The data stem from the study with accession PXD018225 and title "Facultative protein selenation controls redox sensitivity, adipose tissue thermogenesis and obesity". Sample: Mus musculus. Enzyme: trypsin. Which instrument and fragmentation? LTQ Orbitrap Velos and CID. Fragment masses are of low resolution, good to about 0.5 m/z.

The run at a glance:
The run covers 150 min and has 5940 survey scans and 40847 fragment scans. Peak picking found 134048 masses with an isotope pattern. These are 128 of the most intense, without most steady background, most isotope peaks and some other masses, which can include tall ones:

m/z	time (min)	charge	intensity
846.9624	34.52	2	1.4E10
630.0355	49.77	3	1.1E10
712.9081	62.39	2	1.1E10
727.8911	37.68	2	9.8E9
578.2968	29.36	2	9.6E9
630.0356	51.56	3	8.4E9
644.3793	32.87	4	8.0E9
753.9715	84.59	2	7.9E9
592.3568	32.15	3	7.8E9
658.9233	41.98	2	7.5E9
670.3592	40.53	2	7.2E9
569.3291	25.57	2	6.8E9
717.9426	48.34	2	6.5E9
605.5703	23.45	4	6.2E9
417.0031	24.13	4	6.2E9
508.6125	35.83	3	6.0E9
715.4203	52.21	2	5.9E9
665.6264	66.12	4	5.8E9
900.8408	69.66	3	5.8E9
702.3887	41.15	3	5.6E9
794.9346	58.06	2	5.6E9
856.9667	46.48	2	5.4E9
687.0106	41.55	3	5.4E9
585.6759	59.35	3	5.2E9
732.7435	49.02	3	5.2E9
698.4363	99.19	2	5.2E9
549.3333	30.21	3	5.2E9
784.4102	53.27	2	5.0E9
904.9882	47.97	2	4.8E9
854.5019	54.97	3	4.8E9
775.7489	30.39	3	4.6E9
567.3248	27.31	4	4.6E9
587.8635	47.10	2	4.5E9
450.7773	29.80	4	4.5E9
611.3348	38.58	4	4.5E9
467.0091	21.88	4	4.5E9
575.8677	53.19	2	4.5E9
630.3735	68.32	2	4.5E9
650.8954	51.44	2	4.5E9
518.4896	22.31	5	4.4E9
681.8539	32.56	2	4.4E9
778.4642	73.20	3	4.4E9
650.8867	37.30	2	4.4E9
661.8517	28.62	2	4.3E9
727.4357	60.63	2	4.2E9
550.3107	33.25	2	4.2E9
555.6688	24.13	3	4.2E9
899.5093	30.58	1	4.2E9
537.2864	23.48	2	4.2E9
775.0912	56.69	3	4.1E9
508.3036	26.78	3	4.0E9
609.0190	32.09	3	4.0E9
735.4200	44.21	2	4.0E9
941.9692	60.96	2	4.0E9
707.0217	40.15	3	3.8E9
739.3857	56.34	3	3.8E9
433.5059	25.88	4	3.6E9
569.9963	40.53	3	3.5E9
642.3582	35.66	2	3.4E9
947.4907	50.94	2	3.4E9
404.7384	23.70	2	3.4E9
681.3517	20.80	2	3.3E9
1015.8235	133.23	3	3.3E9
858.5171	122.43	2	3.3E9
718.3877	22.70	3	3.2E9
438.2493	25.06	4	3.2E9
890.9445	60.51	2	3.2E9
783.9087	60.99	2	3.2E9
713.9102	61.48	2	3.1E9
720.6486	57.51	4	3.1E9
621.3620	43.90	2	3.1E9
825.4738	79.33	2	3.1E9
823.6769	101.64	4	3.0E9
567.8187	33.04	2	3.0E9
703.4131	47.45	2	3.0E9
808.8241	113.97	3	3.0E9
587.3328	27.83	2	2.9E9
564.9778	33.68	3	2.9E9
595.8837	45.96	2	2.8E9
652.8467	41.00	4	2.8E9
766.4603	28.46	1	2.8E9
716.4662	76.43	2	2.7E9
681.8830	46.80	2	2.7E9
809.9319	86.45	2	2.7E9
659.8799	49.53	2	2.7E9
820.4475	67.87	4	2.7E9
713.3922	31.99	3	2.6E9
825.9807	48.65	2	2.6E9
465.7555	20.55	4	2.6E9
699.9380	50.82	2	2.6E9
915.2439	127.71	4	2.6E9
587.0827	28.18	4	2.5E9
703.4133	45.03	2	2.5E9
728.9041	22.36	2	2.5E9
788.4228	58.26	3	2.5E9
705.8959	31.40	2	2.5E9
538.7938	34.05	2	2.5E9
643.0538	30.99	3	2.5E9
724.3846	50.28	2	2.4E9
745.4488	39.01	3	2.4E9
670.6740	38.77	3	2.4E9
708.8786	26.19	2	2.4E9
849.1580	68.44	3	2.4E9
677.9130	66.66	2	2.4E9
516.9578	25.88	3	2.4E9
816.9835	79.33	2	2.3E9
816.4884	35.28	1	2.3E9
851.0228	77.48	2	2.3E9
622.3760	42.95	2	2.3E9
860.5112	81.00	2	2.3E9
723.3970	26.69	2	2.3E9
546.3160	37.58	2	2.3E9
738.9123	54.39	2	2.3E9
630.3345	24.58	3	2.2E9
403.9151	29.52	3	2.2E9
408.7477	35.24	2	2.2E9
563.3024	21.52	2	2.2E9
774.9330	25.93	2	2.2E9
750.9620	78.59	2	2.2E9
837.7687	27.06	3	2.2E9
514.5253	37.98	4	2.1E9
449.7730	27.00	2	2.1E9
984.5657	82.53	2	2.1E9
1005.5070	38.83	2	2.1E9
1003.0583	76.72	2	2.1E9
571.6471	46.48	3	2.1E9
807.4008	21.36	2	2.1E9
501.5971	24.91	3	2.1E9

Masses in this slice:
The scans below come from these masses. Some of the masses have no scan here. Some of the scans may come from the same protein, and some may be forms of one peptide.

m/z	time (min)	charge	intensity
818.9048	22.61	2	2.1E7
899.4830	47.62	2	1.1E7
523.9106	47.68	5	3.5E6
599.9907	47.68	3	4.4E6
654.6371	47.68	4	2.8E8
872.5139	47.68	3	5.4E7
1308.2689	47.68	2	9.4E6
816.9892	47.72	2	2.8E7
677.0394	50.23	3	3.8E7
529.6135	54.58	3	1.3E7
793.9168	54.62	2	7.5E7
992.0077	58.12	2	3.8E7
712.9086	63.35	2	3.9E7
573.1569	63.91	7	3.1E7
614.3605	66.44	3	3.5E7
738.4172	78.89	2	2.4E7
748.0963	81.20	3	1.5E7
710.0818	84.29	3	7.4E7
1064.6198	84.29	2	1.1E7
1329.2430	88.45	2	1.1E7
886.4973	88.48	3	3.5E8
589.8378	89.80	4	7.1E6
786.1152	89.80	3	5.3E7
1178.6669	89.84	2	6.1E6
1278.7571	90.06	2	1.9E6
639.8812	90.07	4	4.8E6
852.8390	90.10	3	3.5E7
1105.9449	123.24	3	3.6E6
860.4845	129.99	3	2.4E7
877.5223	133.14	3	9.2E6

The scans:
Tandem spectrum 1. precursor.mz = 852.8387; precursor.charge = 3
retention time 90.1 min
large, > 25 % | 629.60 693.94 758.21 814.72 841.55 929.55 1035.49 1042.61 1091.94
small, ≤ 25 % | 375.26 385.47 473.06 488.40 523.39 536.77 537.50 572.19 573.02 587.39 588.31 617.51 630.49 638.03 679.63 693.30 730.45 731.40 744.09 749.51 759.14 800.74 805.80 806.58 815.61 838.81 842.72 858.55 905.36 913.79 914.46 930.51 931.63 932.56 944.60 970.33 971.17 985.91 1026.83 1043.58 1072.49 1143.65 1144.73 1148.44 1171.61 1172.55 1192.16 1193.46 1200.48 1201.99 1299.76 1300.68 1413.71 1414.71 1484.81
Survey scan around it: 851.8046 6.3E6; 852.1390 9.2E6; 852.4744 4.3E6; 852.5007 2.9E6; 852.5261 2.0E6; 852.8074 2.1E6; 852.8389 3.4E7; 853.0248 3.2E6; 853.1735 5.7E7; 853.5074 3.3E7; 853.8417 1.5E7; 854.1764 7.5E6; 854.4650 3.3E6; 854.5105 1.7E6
Possible peptides:
  (+229.16)-K(+229.16)PIFQANQELAQLELISR 99%
Fragment matches:
375.26 → y(3)
488.40 → y(4)
730.45 → y(6)
858.55 → y(7)
929.55 → y(8)
1042.61 → y(9)
1171.61 → y(10)
1299.76 → y(11)
1413.71 → y(12)
1484.81 → y(13)
587.39 → b(1)
944.60 → b(4)
473.06 → b(4)++
536.77 → b(5)++
1143.65 → b(6)
629.60 → b(7)++
758.21 → b(9)++
814.72 → b(10)++
914.46 → b(12)++
1035.49 → b(14)++
1091.94 → b(15)++
1148.44 → b(16)++
1192.16 → b(17)++
588.31 → b(1) iso1
930.51 → y(8) iso1
1043.58 → y(9) iso1
1144.73 → b(6) iso1
1300.68 → y(11) iso1

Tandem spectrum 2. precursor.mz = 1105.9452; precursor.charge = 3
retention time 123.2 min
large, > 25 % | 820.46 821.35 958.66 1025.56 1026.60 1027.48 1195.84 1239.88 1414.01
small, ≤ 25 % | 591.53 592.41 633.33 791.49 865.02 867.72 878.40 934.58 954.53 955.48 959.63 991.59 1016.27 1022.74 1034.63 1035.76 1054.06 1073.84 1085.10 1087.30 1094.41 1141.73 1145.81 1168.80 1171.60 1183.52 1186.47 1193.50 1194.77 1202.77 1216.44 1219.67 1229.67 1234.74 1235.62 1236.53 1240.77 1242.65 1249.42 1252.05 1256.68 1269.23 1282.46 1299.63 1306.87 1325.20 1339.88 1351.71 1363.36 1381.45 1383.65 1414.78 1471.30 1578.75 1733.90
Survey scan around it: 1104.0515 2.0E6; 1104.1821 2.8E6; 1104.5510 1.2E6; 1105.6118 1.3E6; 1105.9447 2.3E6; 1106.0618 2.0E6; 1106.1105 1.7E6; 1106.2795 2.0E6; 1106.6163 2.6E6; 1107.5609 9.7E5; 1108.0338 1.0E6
Possible peptides:
  (+229.16)-GIQVVDLAPLGYNYTVN(+0.98)YATLTQTNK(+229.16) 20%
  (+229.16)-GIQVVDLAPLGYN(+0.98)YTVNYATLTQTNK(+229.16) 20%
  (+229.16)-GIQVVDLAPLGYNYTVNYATLTQTNK(+229.16) as its M+1 isotope 10%
Either deamidation, or the instrument picked a heavier isotope.
Fragment matches, assuming the first:
820.46 → y(5)
1034.63 → y(7)
1383.65 → y(10)
954.53 → b(7)
1025.56 → b(8)
1141.73 → b(19)++
1299.63 → b(22)++
1363.36 → b(23)++
1414.01 → b(24)++
1239.88 → b(21)-H2O++
821.35 → y(5) iso1
1026.60 → b(8) iso1
1035.76 → y(7) iso1

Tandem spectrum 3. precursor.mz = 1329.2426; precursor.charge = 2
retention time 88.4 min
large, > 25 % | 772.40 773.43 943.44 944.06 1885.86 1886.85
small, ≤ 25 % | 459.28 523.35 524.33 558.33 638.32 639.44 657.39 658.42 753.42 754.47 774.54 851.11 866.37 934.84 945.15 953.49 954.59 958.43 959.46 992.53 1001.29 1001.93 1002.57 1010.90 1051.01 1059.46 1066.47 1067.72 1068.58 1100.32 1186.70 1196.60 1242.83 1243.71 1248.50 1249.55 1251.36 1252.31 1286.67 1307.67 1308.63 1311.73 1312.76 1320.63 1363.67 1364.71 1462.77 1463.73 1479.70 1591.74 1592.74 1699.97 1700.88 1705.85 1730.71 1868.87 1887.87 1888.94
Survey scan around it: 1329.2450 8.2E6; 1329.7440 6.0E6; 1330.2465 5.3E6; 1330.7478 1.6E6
Possible peptides:
  (+229.16)-GTAVVN(+0.98)GEFK(+229.16)ELSLDDFK(+229.16) 99%
Fragment matches:
523.35 → y(2)
638.32 → y(3)
753.42 → y(4)
866.37 → y(5)
953.49 → y(6)
1066.47 → y(7)
1699.97 → y(10)
1885.86 → y(12)
943.44 → y(12)++
1001.29 → y(13)++
1100.32 → y(15)++
459.28 → b(3)
558.33 → b(4)
657.39 → b(5)
772.40 → b(6)
958.43 → b(8)
1462.77 → b(10)
1591.74 → b(11)
754.47 → b(6)-H2O
524.33 → y(2) iso1
658.42 → b(5) iso1
773.43 → b(6) iso1
954.59 → y(6) iso1

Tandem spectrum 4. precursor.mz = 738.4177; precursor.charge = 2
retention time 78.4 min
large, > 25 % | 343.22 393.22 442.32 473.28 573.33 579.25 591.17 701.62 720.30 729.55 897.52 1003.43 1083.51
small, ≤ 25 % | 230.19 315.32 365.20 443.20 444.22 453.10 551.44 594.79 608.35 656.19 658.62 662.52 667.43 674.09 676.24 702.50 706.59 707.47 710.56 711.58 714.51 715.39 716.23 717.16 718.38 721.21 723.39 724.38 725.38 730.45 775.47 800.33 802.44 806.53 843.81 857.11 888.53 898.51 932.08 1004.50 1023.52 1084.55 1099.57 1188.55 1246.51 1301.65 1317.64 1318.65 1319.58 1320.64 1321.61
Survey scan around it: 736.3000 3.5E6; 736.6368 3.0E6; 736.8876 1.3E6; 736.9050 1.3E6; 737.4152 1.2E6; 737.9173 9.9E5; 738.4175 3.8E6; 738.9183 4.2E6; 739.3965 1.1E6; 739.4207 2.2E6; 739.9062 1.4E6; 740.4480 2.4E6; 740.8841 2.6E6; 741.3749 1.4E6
Possible peptides:
  (+229.16)-YWPVLDNALR 99%
Fragment matches:
473.28 → y(4)
800.33 → y(7)
897.52 → y(8)
1083.51 → y(9)
393.22 → b(1)
579.25 → b(2)
676.24 → b(3)
775.47 → b(4)
888.53 → b(5)
1003.43 → b(6)
1188.55 → b(8)
1301.65 → b(9)
1099.57 → b(7)-H2O
365.20 → a(1)
729.55 → precursor-H2O++
898.51 → y(8) iso1
1004.50 → b(6) iso1
1084.55 → y(9) iso1

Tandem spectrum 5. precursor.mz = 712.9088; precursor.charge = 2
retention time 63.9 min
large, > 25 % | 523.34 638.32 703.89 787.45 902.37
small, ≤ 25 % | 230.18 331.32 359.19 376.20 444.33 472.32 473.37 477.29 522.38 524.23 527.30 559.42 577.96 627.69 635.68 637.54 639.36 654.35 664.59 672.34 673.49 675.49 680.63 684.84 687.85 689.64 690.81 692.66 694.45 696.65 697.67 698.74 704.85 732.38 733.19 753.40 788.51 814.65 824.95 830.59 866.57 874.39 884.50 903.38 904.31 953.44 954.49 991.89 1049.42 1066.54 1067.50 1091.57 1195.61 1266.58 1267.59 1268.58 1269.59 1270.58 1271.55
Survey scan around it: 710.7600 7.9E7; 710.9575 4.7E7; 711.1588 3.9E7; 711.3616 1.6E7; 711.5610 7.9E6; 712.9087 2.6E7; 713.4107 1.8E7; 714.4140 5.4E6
Compared with scan 3, the neutral mass is about 1232.67 Da lighter. Shared peaks include scan 3's y(2), y(3), y(4), y(5), y(6) and y(7). Shifted by that mass: scan 3's b(11) to 359.19 (b(1) here).
Possible peptides:
  (+229.16)-ELSLDDFK(+229.16) 99%
Fragment matches:
376.20 → y(1)
523.34 → y(2)
638.32 → y(3)
753.40 → y(4)
866.57 → y(5)
953.44 → y(6)
477.29 → y(6)++
1066.54 → y(7)
359.19 → b(1)
472.32 → b(2)
559.42 → b(3)
672.34 → b(4)
787.45 → b(5)
902.37 → b(6)
1049.42 → b(7)
654.35 → b(4)-H2O
884.50 → b(6)-H2O
331.32 → a(1)
444.33 → a(2)
703.89 → precursor-H2O++
473.37 → b(2) iso1
524.23 → y(2) iso1
639.36 → y(3) iso1
788.51 → b(5) iso1
903.38 → b(6) iso1
954.49 → y(6) iso1
1067.50 → y(7) iso1

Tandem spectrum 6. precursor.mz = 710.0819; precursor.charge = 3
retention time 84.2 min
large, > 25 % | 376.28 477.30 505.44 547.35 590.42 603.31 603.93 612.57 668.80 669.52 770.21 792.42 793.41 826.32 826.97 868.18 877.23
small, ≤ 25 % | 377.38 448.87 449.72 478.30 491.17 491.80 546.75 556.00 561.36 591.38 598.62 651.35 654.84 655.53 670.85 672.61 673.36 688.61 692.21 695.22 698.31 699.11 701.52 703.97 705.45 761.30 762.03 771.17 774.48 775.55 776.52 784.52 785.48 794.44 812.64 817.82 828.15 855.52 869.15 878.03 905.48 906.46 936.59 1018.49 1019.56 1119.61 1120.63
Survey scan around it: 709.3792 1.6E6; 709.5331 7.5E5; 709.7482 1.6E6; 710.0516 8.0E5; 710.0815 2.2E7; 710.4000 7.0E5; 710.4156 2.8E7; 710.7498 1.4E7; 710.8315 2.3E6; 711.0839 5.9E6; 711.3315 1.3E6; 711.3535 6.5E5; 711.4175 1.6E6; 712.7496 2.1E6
Possible peptides:
  (+229.16)-GGLGHMNITLLSDITK(+229.16) 99%
Fragment matches:
376.28 → y(1)
477.30 → y(2)
590.42 → y(3)
705.45 → y(4)
792.42 → y(5)
905.48 → y(6)
1018.49 → y(7)
1119.61 → y(8)
651.35 → b(5)
448.87 → b(7)++
505.44 → b(8)++
556.00 → b(9)++
612.57 → b(10)++
668.80 → b(11)++
770.21 → b(13)++
826.32 → b(14)++
877.23 → b(15)++
774.48 → y(5)-H2O
546.75 → b(9)-H2O++
603.31 → b(10)-H2O++
868.18 → b(15)-H2O++
377.38 → y(1) iso1
478.30 → y(2) iso1
591.38 → y(3) iso1
793.41 → y(5) iso1
906.46 → y(6) iso1
1120.63 → y(8) iso1

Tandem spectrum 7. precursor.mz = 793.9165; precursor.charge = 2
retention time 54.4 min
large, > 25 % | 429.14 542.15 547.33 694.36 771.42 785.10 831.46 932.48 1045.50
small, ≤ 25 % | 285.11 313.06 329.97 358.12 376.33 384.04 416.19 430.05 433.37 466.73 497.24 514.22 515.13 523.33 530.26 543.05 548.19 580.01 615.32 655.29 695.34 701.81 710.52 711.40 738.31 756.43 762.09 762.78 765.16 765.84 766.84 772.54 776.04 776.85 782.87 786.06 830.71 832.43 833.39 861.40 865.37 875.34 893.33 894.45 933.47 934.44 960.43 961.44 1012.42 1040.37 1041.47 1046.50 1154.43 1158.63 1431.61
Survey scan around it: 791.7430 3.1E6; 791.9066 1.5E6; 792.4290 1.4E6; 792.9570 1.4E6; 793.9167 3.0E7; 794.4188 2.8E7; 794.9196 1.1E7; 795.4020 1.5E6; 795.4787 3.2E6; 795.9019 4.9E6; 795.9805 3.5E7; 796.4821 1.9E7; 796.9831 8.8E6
Possible peptides:
  C(+125.05)EAIITHFNGK(+229.16) 99%
Fragment matches:
376.33 → y(1)
433.37 → y(2)
547.33 → y(3)
694.36 → y(4)
831.46 → y(5)
932.48 → y(6)
466.73 → y(6)++
1045.50 → y(7)
523.33 → y(7)++
1158.63 → y(8)
580.01 → y(8)++
615.32 → y(9)++
358.12 → b(2)
429.14 → b(3)
542.15 → b(4)
655.29 → b(5)
756.43 → b(6)
893.33 → b(7)
1040.37 → b(8)
1154.43 → b(9)
530.26 → y(3)-NH3
738.31 → b(6)-H2O
875.34 → b(7)-H2O
329.97 → a(2)
514.22 → a(4)
865.37 → a(7)
1012.42 → a(8)
416.19 → y(2)-NH3 or y(5)++
785.10 → precursor-H2O++
430.05 → b(3) iso1
543.05 → b(4) iso1
548.19 → y(3) iso1
695.34 → y(4) iso1
832.43 → y(5) iso1
894.45 → b(7) iso1
933.47 → y(6) iso1
1041.47 → b(8) iso1
1046.50 → y(7) iso1

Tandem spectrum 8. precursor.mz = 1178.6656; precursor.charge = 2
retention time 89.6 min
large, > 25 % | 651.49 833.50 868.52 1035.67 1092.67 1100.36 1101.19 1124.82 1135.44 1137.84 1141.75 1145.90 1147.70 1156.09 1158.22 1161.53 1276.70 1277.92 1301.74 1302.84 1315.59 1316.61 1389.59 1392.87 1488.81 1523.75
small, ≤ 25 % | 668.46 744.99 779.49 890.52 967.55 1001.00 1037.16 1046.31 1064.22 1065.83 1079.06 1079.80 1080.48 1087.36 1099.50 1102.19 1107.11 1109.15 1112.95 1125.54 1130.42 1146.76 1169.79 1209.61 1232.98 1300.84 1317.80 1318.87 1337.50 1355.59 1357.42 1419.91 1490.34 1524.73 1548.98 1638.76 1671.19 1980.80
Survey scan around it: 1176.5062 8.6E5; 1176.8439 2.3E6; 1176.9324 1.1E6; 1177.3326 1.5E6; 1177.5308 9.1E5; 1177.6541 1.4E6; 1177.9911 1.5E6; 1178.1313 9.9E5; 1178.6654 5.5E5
Possible peptides:
  (+229.16)-MK(+229.16)DWQEIVSLYEK(+229.16) 99%
Fragment matches:
668.46 → y(3)
868.52 → y(5)
967.55 → y(6)
1209.61 → y(8)
1523.75 → y(10)
1638.76 → y(11)
833.50 → b(3)
1147.70 → b(5)
1276.70 → b(6)
1488.81 → b(8)
744.99 → b(8)++
1169.79 → precursor-H2O++
1524.73 → y(10) iso1

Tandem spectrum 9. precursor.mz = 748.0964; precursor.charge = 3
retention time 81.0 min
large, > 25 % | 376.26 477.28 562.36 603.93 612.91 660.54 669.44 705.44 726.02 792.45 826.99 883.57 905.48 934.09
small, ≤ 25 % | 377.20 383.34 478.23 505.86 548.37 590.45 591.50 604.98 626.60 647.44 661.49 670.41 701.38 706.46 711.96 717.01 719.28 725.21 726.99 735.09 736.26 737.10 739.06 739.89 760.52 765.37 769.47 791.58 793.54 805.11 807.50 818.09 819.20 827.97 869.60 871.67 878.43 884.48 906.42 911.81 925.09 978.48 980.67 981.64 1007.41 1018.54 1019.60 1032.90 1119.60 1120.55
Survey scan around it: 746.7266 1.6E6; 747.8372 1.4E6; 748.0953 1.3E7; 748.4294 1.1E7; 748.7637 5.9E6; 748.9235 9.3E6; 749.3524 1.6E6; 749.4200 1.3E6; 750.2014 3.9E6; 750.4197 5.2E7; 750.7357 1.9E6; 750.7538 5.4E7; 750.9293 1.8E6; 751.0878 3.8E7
Against scan 6, this peptide measures about 114.04 Da heavier. The peaks in common include scan 6's y(1), y(2), y(3), y(4), y(5), y(6), y(7) and y(8). Shifted by that mass, divided by the ion's charge: scan 6's b(5) to 765.37 (b(6) here), b(7)++ to 505.86 (b(8)++ here), b(8)++ to 562.36 (b(9)++ here), b(9)++ to 612.91 (b(10)++ here), b(10)++ to 669.44 (b(11)++ here).
Possible peptides:
  (+229.16)-NGGLGHMNITLLSDITK(+229.16) 99%
Fragment matches:
376.26 → y(1)
477.28 → y(2)
590.45 → y(3)
705.44 → y(4)
792.45 → y(5)
905.48 → y(6)
1018.54 → y(7)
1119.60 → y(8)
765.37 → b(6)
505.86 → b(8)++
562.36 → b(9)++
612.91 → b(10)++
669.44 → b(11)++
726.02 → b(12)++
769.47 → b(13)++
826.99 → b(14)++
883.57 → b(15)++
934.09 → b(16)++
878.43 → b(7)-H2O
603.93 → b(10)-H2O++
660.54 → b(11)-H2O++
717.01 → b(12)-H2O++
760.52 → b(13)-H2O++
818.09 → b(14)-H2O++
925.09 → b(16)-H2O++
377.20 → y(1) iso1
478.23 → y(2) iso1
591.50 → y(3) iso1
706.46 → y(4) iso1
793.54 → y(5) iso1
906.42 → y(6) iso1
1019.60 → y(7) iso1
1120.55 → y(8) iso1

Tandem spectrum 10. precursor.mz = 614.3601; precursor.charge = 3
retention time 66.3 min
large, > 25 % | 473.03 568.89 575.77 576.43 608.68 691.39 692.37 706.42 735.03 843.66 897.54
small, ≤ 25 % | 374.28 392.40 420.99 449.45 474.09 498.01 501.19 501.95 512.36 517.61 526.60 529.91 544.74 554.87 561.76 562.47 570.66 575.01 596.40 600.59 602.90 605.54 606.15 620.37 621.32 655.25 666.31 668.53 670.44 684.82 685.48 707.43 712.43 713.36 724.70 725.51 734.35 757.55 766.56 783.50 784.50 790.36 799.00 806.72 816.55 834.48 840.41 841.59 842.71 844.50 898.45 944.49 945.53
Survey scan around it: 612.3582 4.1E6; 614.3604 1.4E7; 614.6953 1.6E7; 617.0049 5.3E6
Possible peptides:
  (+229.16)-QLLGAAGGPGVAFVQAR 99%
Fragment matches:
374.28 → y(3)
620.37 → y(5)
691.39 → y(6)
790.36 → y(7)
944.49 → y(9)
473.03 → y(9)++
501.19 → y(10)++
529.91 → y(11)++
712.43 → b(5)
783.50 → b(6)
840.41 → b(7)
897.54 → b(8)
449.45 → b(8)++
498.01 → b(9)++
526.60 → b(10)++
575.77 → b(11)++
684.82 → b(13)++
766.56 → b(6)-NH3
608.68 → precursor-H2O+++
713.36 → b(5) iso1

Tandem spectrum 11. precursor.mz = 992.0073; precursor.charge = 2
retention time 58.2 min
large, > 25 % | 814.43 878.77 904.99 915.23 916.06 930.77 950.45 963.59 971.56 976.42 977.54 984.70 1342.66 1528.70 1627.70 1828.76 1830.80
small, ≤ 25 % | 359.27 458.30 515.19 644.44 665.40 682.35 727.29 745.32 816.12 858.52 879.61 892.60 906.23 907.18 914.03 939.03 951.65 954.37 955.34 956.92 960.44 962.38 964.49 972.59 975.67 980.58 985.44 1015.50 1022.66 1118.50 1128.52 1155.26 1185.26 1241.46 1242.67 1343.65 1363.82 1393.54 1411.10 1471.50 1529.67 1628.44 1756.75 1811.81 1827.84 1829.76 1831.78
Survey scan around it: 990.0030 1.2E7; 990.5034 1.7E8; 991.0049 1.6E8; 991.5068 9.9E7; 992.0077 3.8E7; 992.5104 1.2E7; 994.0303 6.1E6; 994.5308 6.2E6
Possible peptides: unassigned

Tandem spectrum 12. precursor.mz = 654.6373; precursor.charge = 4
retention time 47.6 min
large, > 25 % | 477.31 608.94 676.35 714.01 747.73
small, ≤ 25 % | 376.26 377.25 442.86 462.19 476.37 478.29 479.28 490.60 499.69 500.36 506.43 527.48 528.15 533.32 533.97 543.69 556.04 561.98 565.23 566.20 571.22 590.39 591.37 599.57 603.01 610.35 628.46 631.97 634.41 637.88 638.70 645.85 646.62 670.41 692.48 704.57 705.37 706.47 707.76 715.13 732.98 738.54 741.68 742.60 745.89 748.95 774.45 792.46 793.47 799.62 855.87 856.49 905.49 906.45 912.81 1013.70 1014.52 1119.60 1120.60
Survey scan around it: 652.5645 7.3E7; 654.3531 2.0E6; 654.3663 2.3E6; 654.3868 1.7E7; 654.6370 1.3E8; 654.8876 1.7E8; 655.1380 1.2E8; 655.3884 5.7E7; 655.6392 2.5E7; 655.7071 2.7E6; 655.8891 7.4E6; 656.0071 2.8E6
Against scan 9, this peptide measures about 373.25 Da heavier. Recurring here: scan 9's y(1), y(2), y(3), y(4), y(5) and y(6). Moved by the same mass, divided by the ion's charge: scan 9's b(11)++ to 856.49 (b(12)++ here), b(12)++ to 912.81 (b(13)++ here), b(14)++ to 1013.70 (b(15)++ here).
Possible peptides:
  (+229.16)-K(+229.16)NGGLGHM(+15.99)NITLLSDITK(+229.16) 99%
Fragment matches:
376.26 → y(1)
477.31 → y(2)
590.39 → y(3)
705.37 → y(4)
792.46 → y(5)
905.49 → y(6)
561.98 → b(7)++
499.69 → b(10)+++
856.49 → b(12)++
571.22 → b(12)+++
912.81 → b(13)++
608.94 → b(13)+++
637.88 → b(14)+++
1013.70 → b(15)++
676.35 → b(15)+++
714.01 → b(16)+++
747.73 → y(11)++ or b(17)+++
377.25 → y(1) iso1
478.29 → y(2) iso1
591.37 → y(3) iso1
706.47 → y(4) iso1
793.47 → y(5) iso1
906.45 → y(6) iso1

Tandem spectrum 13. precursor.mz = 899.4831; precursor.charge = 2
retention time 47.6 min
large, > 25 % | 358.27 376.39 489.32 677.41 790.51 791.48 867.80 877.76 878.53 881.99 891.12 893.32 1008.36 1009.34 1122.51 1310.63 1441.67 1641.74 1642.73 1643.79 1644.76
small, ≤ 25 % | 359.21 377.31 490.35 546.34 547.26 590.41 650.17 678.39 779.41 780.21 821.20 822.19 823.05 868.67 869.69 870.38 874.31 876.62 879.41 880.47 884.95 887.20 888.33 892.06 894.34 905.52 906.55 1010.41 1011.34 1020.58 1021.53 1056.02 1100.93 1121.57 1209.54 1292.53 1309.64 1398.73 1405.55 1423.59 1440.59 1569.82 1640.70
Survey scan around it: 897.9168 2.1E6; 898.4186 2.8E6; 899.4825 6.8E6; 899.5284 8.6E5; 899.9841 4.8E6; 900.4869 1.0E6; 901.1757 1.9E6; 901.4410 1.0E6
Possible peptides:
  (+229.16)-QMGMTDDLSTIK(+229.16) 99%
Fragment matches:
376.39 → y(1)
590.41 → y(3)
790.51 → y(5)
905.52 → y(6)
1020.58 → y(7)
1440.59 → y(11)
358.27 → b(1)
546.34 → b(3)
893.32 → b(6)
1008.36 → b(7)
1423.59 → y(11)-NH3
1405.55 → b(11)-NH3
489.32 → y(2) or b(2)
677.41 → y(4) or b(4)
1121.57 → y(8) or b(8)
1292.53 → b(10)-NH3 or y(10)-NH3
1309.64 → y(10) or b(10)
359.21 → b(1) iso1
377.31 → y(1) iso1
894.34 → b(6) iso1

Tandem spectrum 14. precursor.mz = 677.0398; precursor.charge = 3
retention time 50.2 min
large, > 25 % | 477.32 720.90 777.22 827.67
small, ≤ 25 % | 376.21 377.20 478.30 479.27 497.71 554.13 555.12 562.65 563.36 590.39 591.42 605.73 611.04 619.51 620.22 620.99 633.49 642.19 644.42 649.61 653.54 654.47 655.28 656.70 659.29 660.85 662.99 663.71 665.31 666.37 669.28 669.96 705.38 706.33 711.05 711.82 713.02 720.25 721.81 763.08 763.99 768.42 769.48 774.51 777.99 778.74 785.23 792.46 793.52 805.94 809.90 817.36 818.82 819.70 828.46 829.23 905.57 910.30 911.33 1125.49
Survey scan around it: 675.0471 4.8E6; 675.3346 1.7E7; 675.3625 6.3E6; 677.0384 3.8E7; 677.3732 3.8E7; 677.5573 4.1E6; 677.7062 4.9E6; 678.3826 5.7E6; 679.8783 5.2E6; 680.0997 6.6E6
Compared with scan 9, this peptide measures about 213.17 Da lighter. Recurring here: that scan's y(1), y(2), y(3), y(4), y(5) and y(6). Shifted by that mass, divided by the ion's charge: scan 9's b(12)++ to 619.51, b(13)++ to 662.99, b(14)++ to 720.25, b(15)++ to 777.22, b(16)++ to 827.67.
Possible peptides:
  NGGLGHM(+15.99)NITLLSDITK(+229.16) 85%
Fragment matches:
376.21 → y(1)
477.32 → y(2)
590.39 → y(3)
705.38 → y(4)
792.46 → y(5)
905.57 → y(6)
619.51 → b(12)++
662.99 → b(13)++
720.25 → b(14)++
777.22 → b(15)++
827.67 → b(16)++
774.51 → y(5)-H2O
665.31 → b(7)-H2O
818.82 → b(16)-H2O++ or b(16)-NH3++
377.20 → y(1) iso1
478.30 → y(2) iso1
591.42 → y(3) iso1
666.37 → b(7)-H2O iso1
706.33 → y(4) iso1
793.52 → y(5) iso1

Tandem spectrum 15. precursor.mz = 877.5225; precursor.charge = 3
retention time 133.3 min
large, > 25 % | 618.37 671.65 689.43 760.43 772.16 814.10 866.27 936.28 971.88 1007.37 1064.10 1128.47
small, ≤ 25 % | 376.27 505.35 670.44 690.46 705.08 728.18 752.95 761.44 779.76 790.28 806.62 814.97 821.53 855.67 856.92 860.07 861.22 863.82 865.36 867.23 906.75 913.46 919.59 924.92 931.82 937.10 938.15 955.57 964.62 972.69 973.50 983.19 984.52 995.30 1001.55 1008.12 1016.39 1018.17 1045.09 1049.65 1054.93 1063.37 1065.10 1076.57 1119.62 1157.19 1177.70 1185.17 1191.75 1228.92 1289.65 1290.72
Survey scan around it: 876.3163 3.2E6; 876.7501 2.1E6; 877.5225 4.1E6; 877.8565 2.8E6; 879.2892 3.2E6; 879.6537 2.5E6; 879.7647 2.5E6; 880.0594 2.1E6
Possible peptides:
  (+229.16)-TK(+229.16)TPVQLDLGDMLAALEK(+229.16) 99%
Fragment matches:
376.27 → y(1)
505.35 → y(2)
618.37 → y(3)
689.43 → y(4)
760.43 → y(5)
1119.62 → y(8)
1289.65 → y(10)
671.65 → b(8)++
728.18 → b(9)++
814.10 → b(11)++
936.28 → b(13)++
1007.37 → b(15)++
1064.10 → b(16)++
1128.47 → b(17)++
670.44 → b(2)-H2O
971.88 → b(14)++ or y(16)++
690.46 → y(4) iso1
761.44 → y(5) iso1
1290.72 → y(10) iso1

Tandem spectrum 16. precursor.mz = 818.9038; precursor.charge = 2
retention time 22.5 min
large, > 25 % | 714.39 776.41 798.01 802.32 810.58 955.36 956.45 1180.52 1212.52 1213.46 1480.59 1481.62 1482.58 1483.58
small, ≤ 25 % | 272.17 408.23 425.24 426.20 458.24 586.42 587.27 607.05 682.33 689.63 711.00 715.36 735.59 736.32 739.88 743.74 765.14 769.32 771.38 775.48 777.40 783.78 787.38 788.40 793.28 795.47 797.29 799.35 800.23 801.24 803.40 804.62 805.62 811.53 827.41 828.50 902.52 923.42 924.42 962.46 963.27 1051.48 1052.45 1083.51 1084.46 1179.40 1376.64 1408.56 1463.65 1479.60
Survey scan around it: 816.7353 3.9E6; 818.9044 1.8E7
Possible peptides:
  (+229.16)-C(+125.05)QQLQQEYSR 99%
Fragment matches:
425.24 → y(3)
682.33 → y(5)
923.42 → y(7)
1051.48 → y(8)
1179.40 → y(9)
458.24 → b(1)
586.42 → b(2)
714.39 → b(3)
827.41 → b(4)
955.36 → b(5)
1083.51 → b(6)
1212.52 → b(7)
408.23 → y(3)-NH3
793.28 → y(6)-NH3
799.35 → a(4)

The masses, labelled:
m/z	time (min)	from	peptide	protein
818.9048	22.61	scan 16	(+229.16)-C(+125.05)QQLQQEYSR	Cdk5rap3
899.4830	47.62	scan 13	(+229.16)-QMGMTDDLSTIK(+229.16)	Cdk13
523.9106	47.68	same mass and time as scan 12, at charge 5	(+229.16)-K(+229.16)NGGLGHM(+15.99)NITLLSDITK(+229.16)	Prdx3
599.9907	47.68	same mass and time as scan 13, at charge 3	(+229.16)-QMGMTDDLSTIK(+229.16)	Cdk13
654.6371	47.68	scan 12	(+229.16)-K(+229.16)NGGLGHM(+15.99)NITLLSDITK(+229.16)	Prdx3
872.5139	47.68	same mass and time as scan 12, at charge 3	(+229.16)-K(+229.16)NGGLGHM(+15.99)NITLLSDITK(+229.16)	Prdx3
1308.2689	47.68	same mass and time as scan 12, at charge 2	(+229.16)-K(+229.16)NGGLGHM(+15.99)NITLLSDITK(+229.16)	Prdx3
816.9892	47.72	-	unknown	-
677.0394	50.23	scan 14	NGGLGHM(+15.99)NITLLSDITK(+229.16)	Prdx3
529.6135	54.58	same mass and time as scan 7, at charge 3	C(+125.05)EAIITHFNGK(+229.16)	Rbms2
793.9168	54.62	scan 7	C(+125.05)EAIITHFNGK(+229.16)	Rbms2
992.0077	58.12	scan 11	unknown	-
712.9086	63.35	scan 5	(+229.16)-ELSLDDFK(+229.16)	Prdx3
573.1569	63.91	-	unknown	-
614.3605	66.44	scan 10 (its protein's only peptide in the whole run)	(+229.16)-QLLGAAGGPGVAFVQAR	Cln6 (rests on one peptide)
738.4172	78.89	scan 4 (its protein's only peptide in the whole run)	(+229.16)-YWPVLDNALR	Pld4 (rests on one peptide)
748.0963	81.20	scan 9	(+229.16)-NGGLGHMNITLLSDITK(+229.16)	Prdx3
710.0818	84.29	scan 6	(+229.16)-GGLGHMNITLLSDITK(+229.16)	Prdx3
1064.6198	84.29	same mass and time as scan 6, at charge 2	(+229.16)-GGLGHMNITLLSDITK(+229.16)	Prdx3
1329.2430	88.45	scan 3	(+229.16)-GTAVVN(+0.98)GEFK(+229.16)ELSLDDFK(+229.16)	Prdx3
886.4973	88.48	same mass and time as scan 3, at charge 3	(+229.16)-GTAVVN(+0.98)GEFK(+229.16)ELSLDDFK(+229.16)	Prdx3
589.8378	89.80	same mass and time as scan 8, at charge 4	(+229.16)-MK(+229.16)DWQEIVSLYEK(+229.16)	Cdk5rap3
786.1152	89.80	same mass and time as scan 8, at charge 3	(+229.16)-MK(+229.16)DWQEIVSLYEK(+229.16)	Cdk5rap3
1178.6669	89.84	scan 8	(+229.16)-MK(+229.16)DWQEIVSLYEK(+229.16)	Cdk5rap3
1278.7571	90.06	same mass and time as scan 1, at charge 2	(+229.16)-K(+229.16)PIFQANQELAQLELISR	Cdk13
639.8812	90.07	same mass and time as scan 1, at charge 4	(+229.16)-K(+229.16)PIFQANQELAQLELISR	Cdk13
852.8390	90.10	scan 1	(+229.16)-K(+229.16)PIFQANQELAQLELISR	Cdk13
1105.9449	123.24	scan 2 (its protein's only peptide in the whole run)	(+229.16)-GIQVVDLAPLGYNYTVN(+0.98)YATLTQTNK(+229.16) (only a guess)	Dtx2, if the peptide is right (rests on one peptide)
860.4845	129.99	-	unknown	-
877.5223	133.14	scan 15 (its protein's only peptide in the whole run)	(+229.16)-TK(+229.16)TPVQLDLGDMLAALEK(+229.16)	Secisbp2l (rests on one peptide)

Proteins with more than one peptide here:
- Scans 1 and 13: 2 peptides of Cyclin-dependent kinase 13 (Cdk13, Q69ZA1). These scans cover residues 911-928 and 1030-1041 of its 1511 residues.
- Scans 3, 5, 6, 9, 12 and 14: 5 peptides of Thioredoxin-dependent peroxide reductase, mitochondrial (Prdx3, P20108). These scans cover residues 75-92 and 150-167 of its 257 residues.
- Scans 8 and 16: 2 peptides of CDK5 regulatory subunit-associated protein 3 (Cdk5rap3, Q99LM2). These scans cover residues 94-106 and 136-145 of its 503 residues.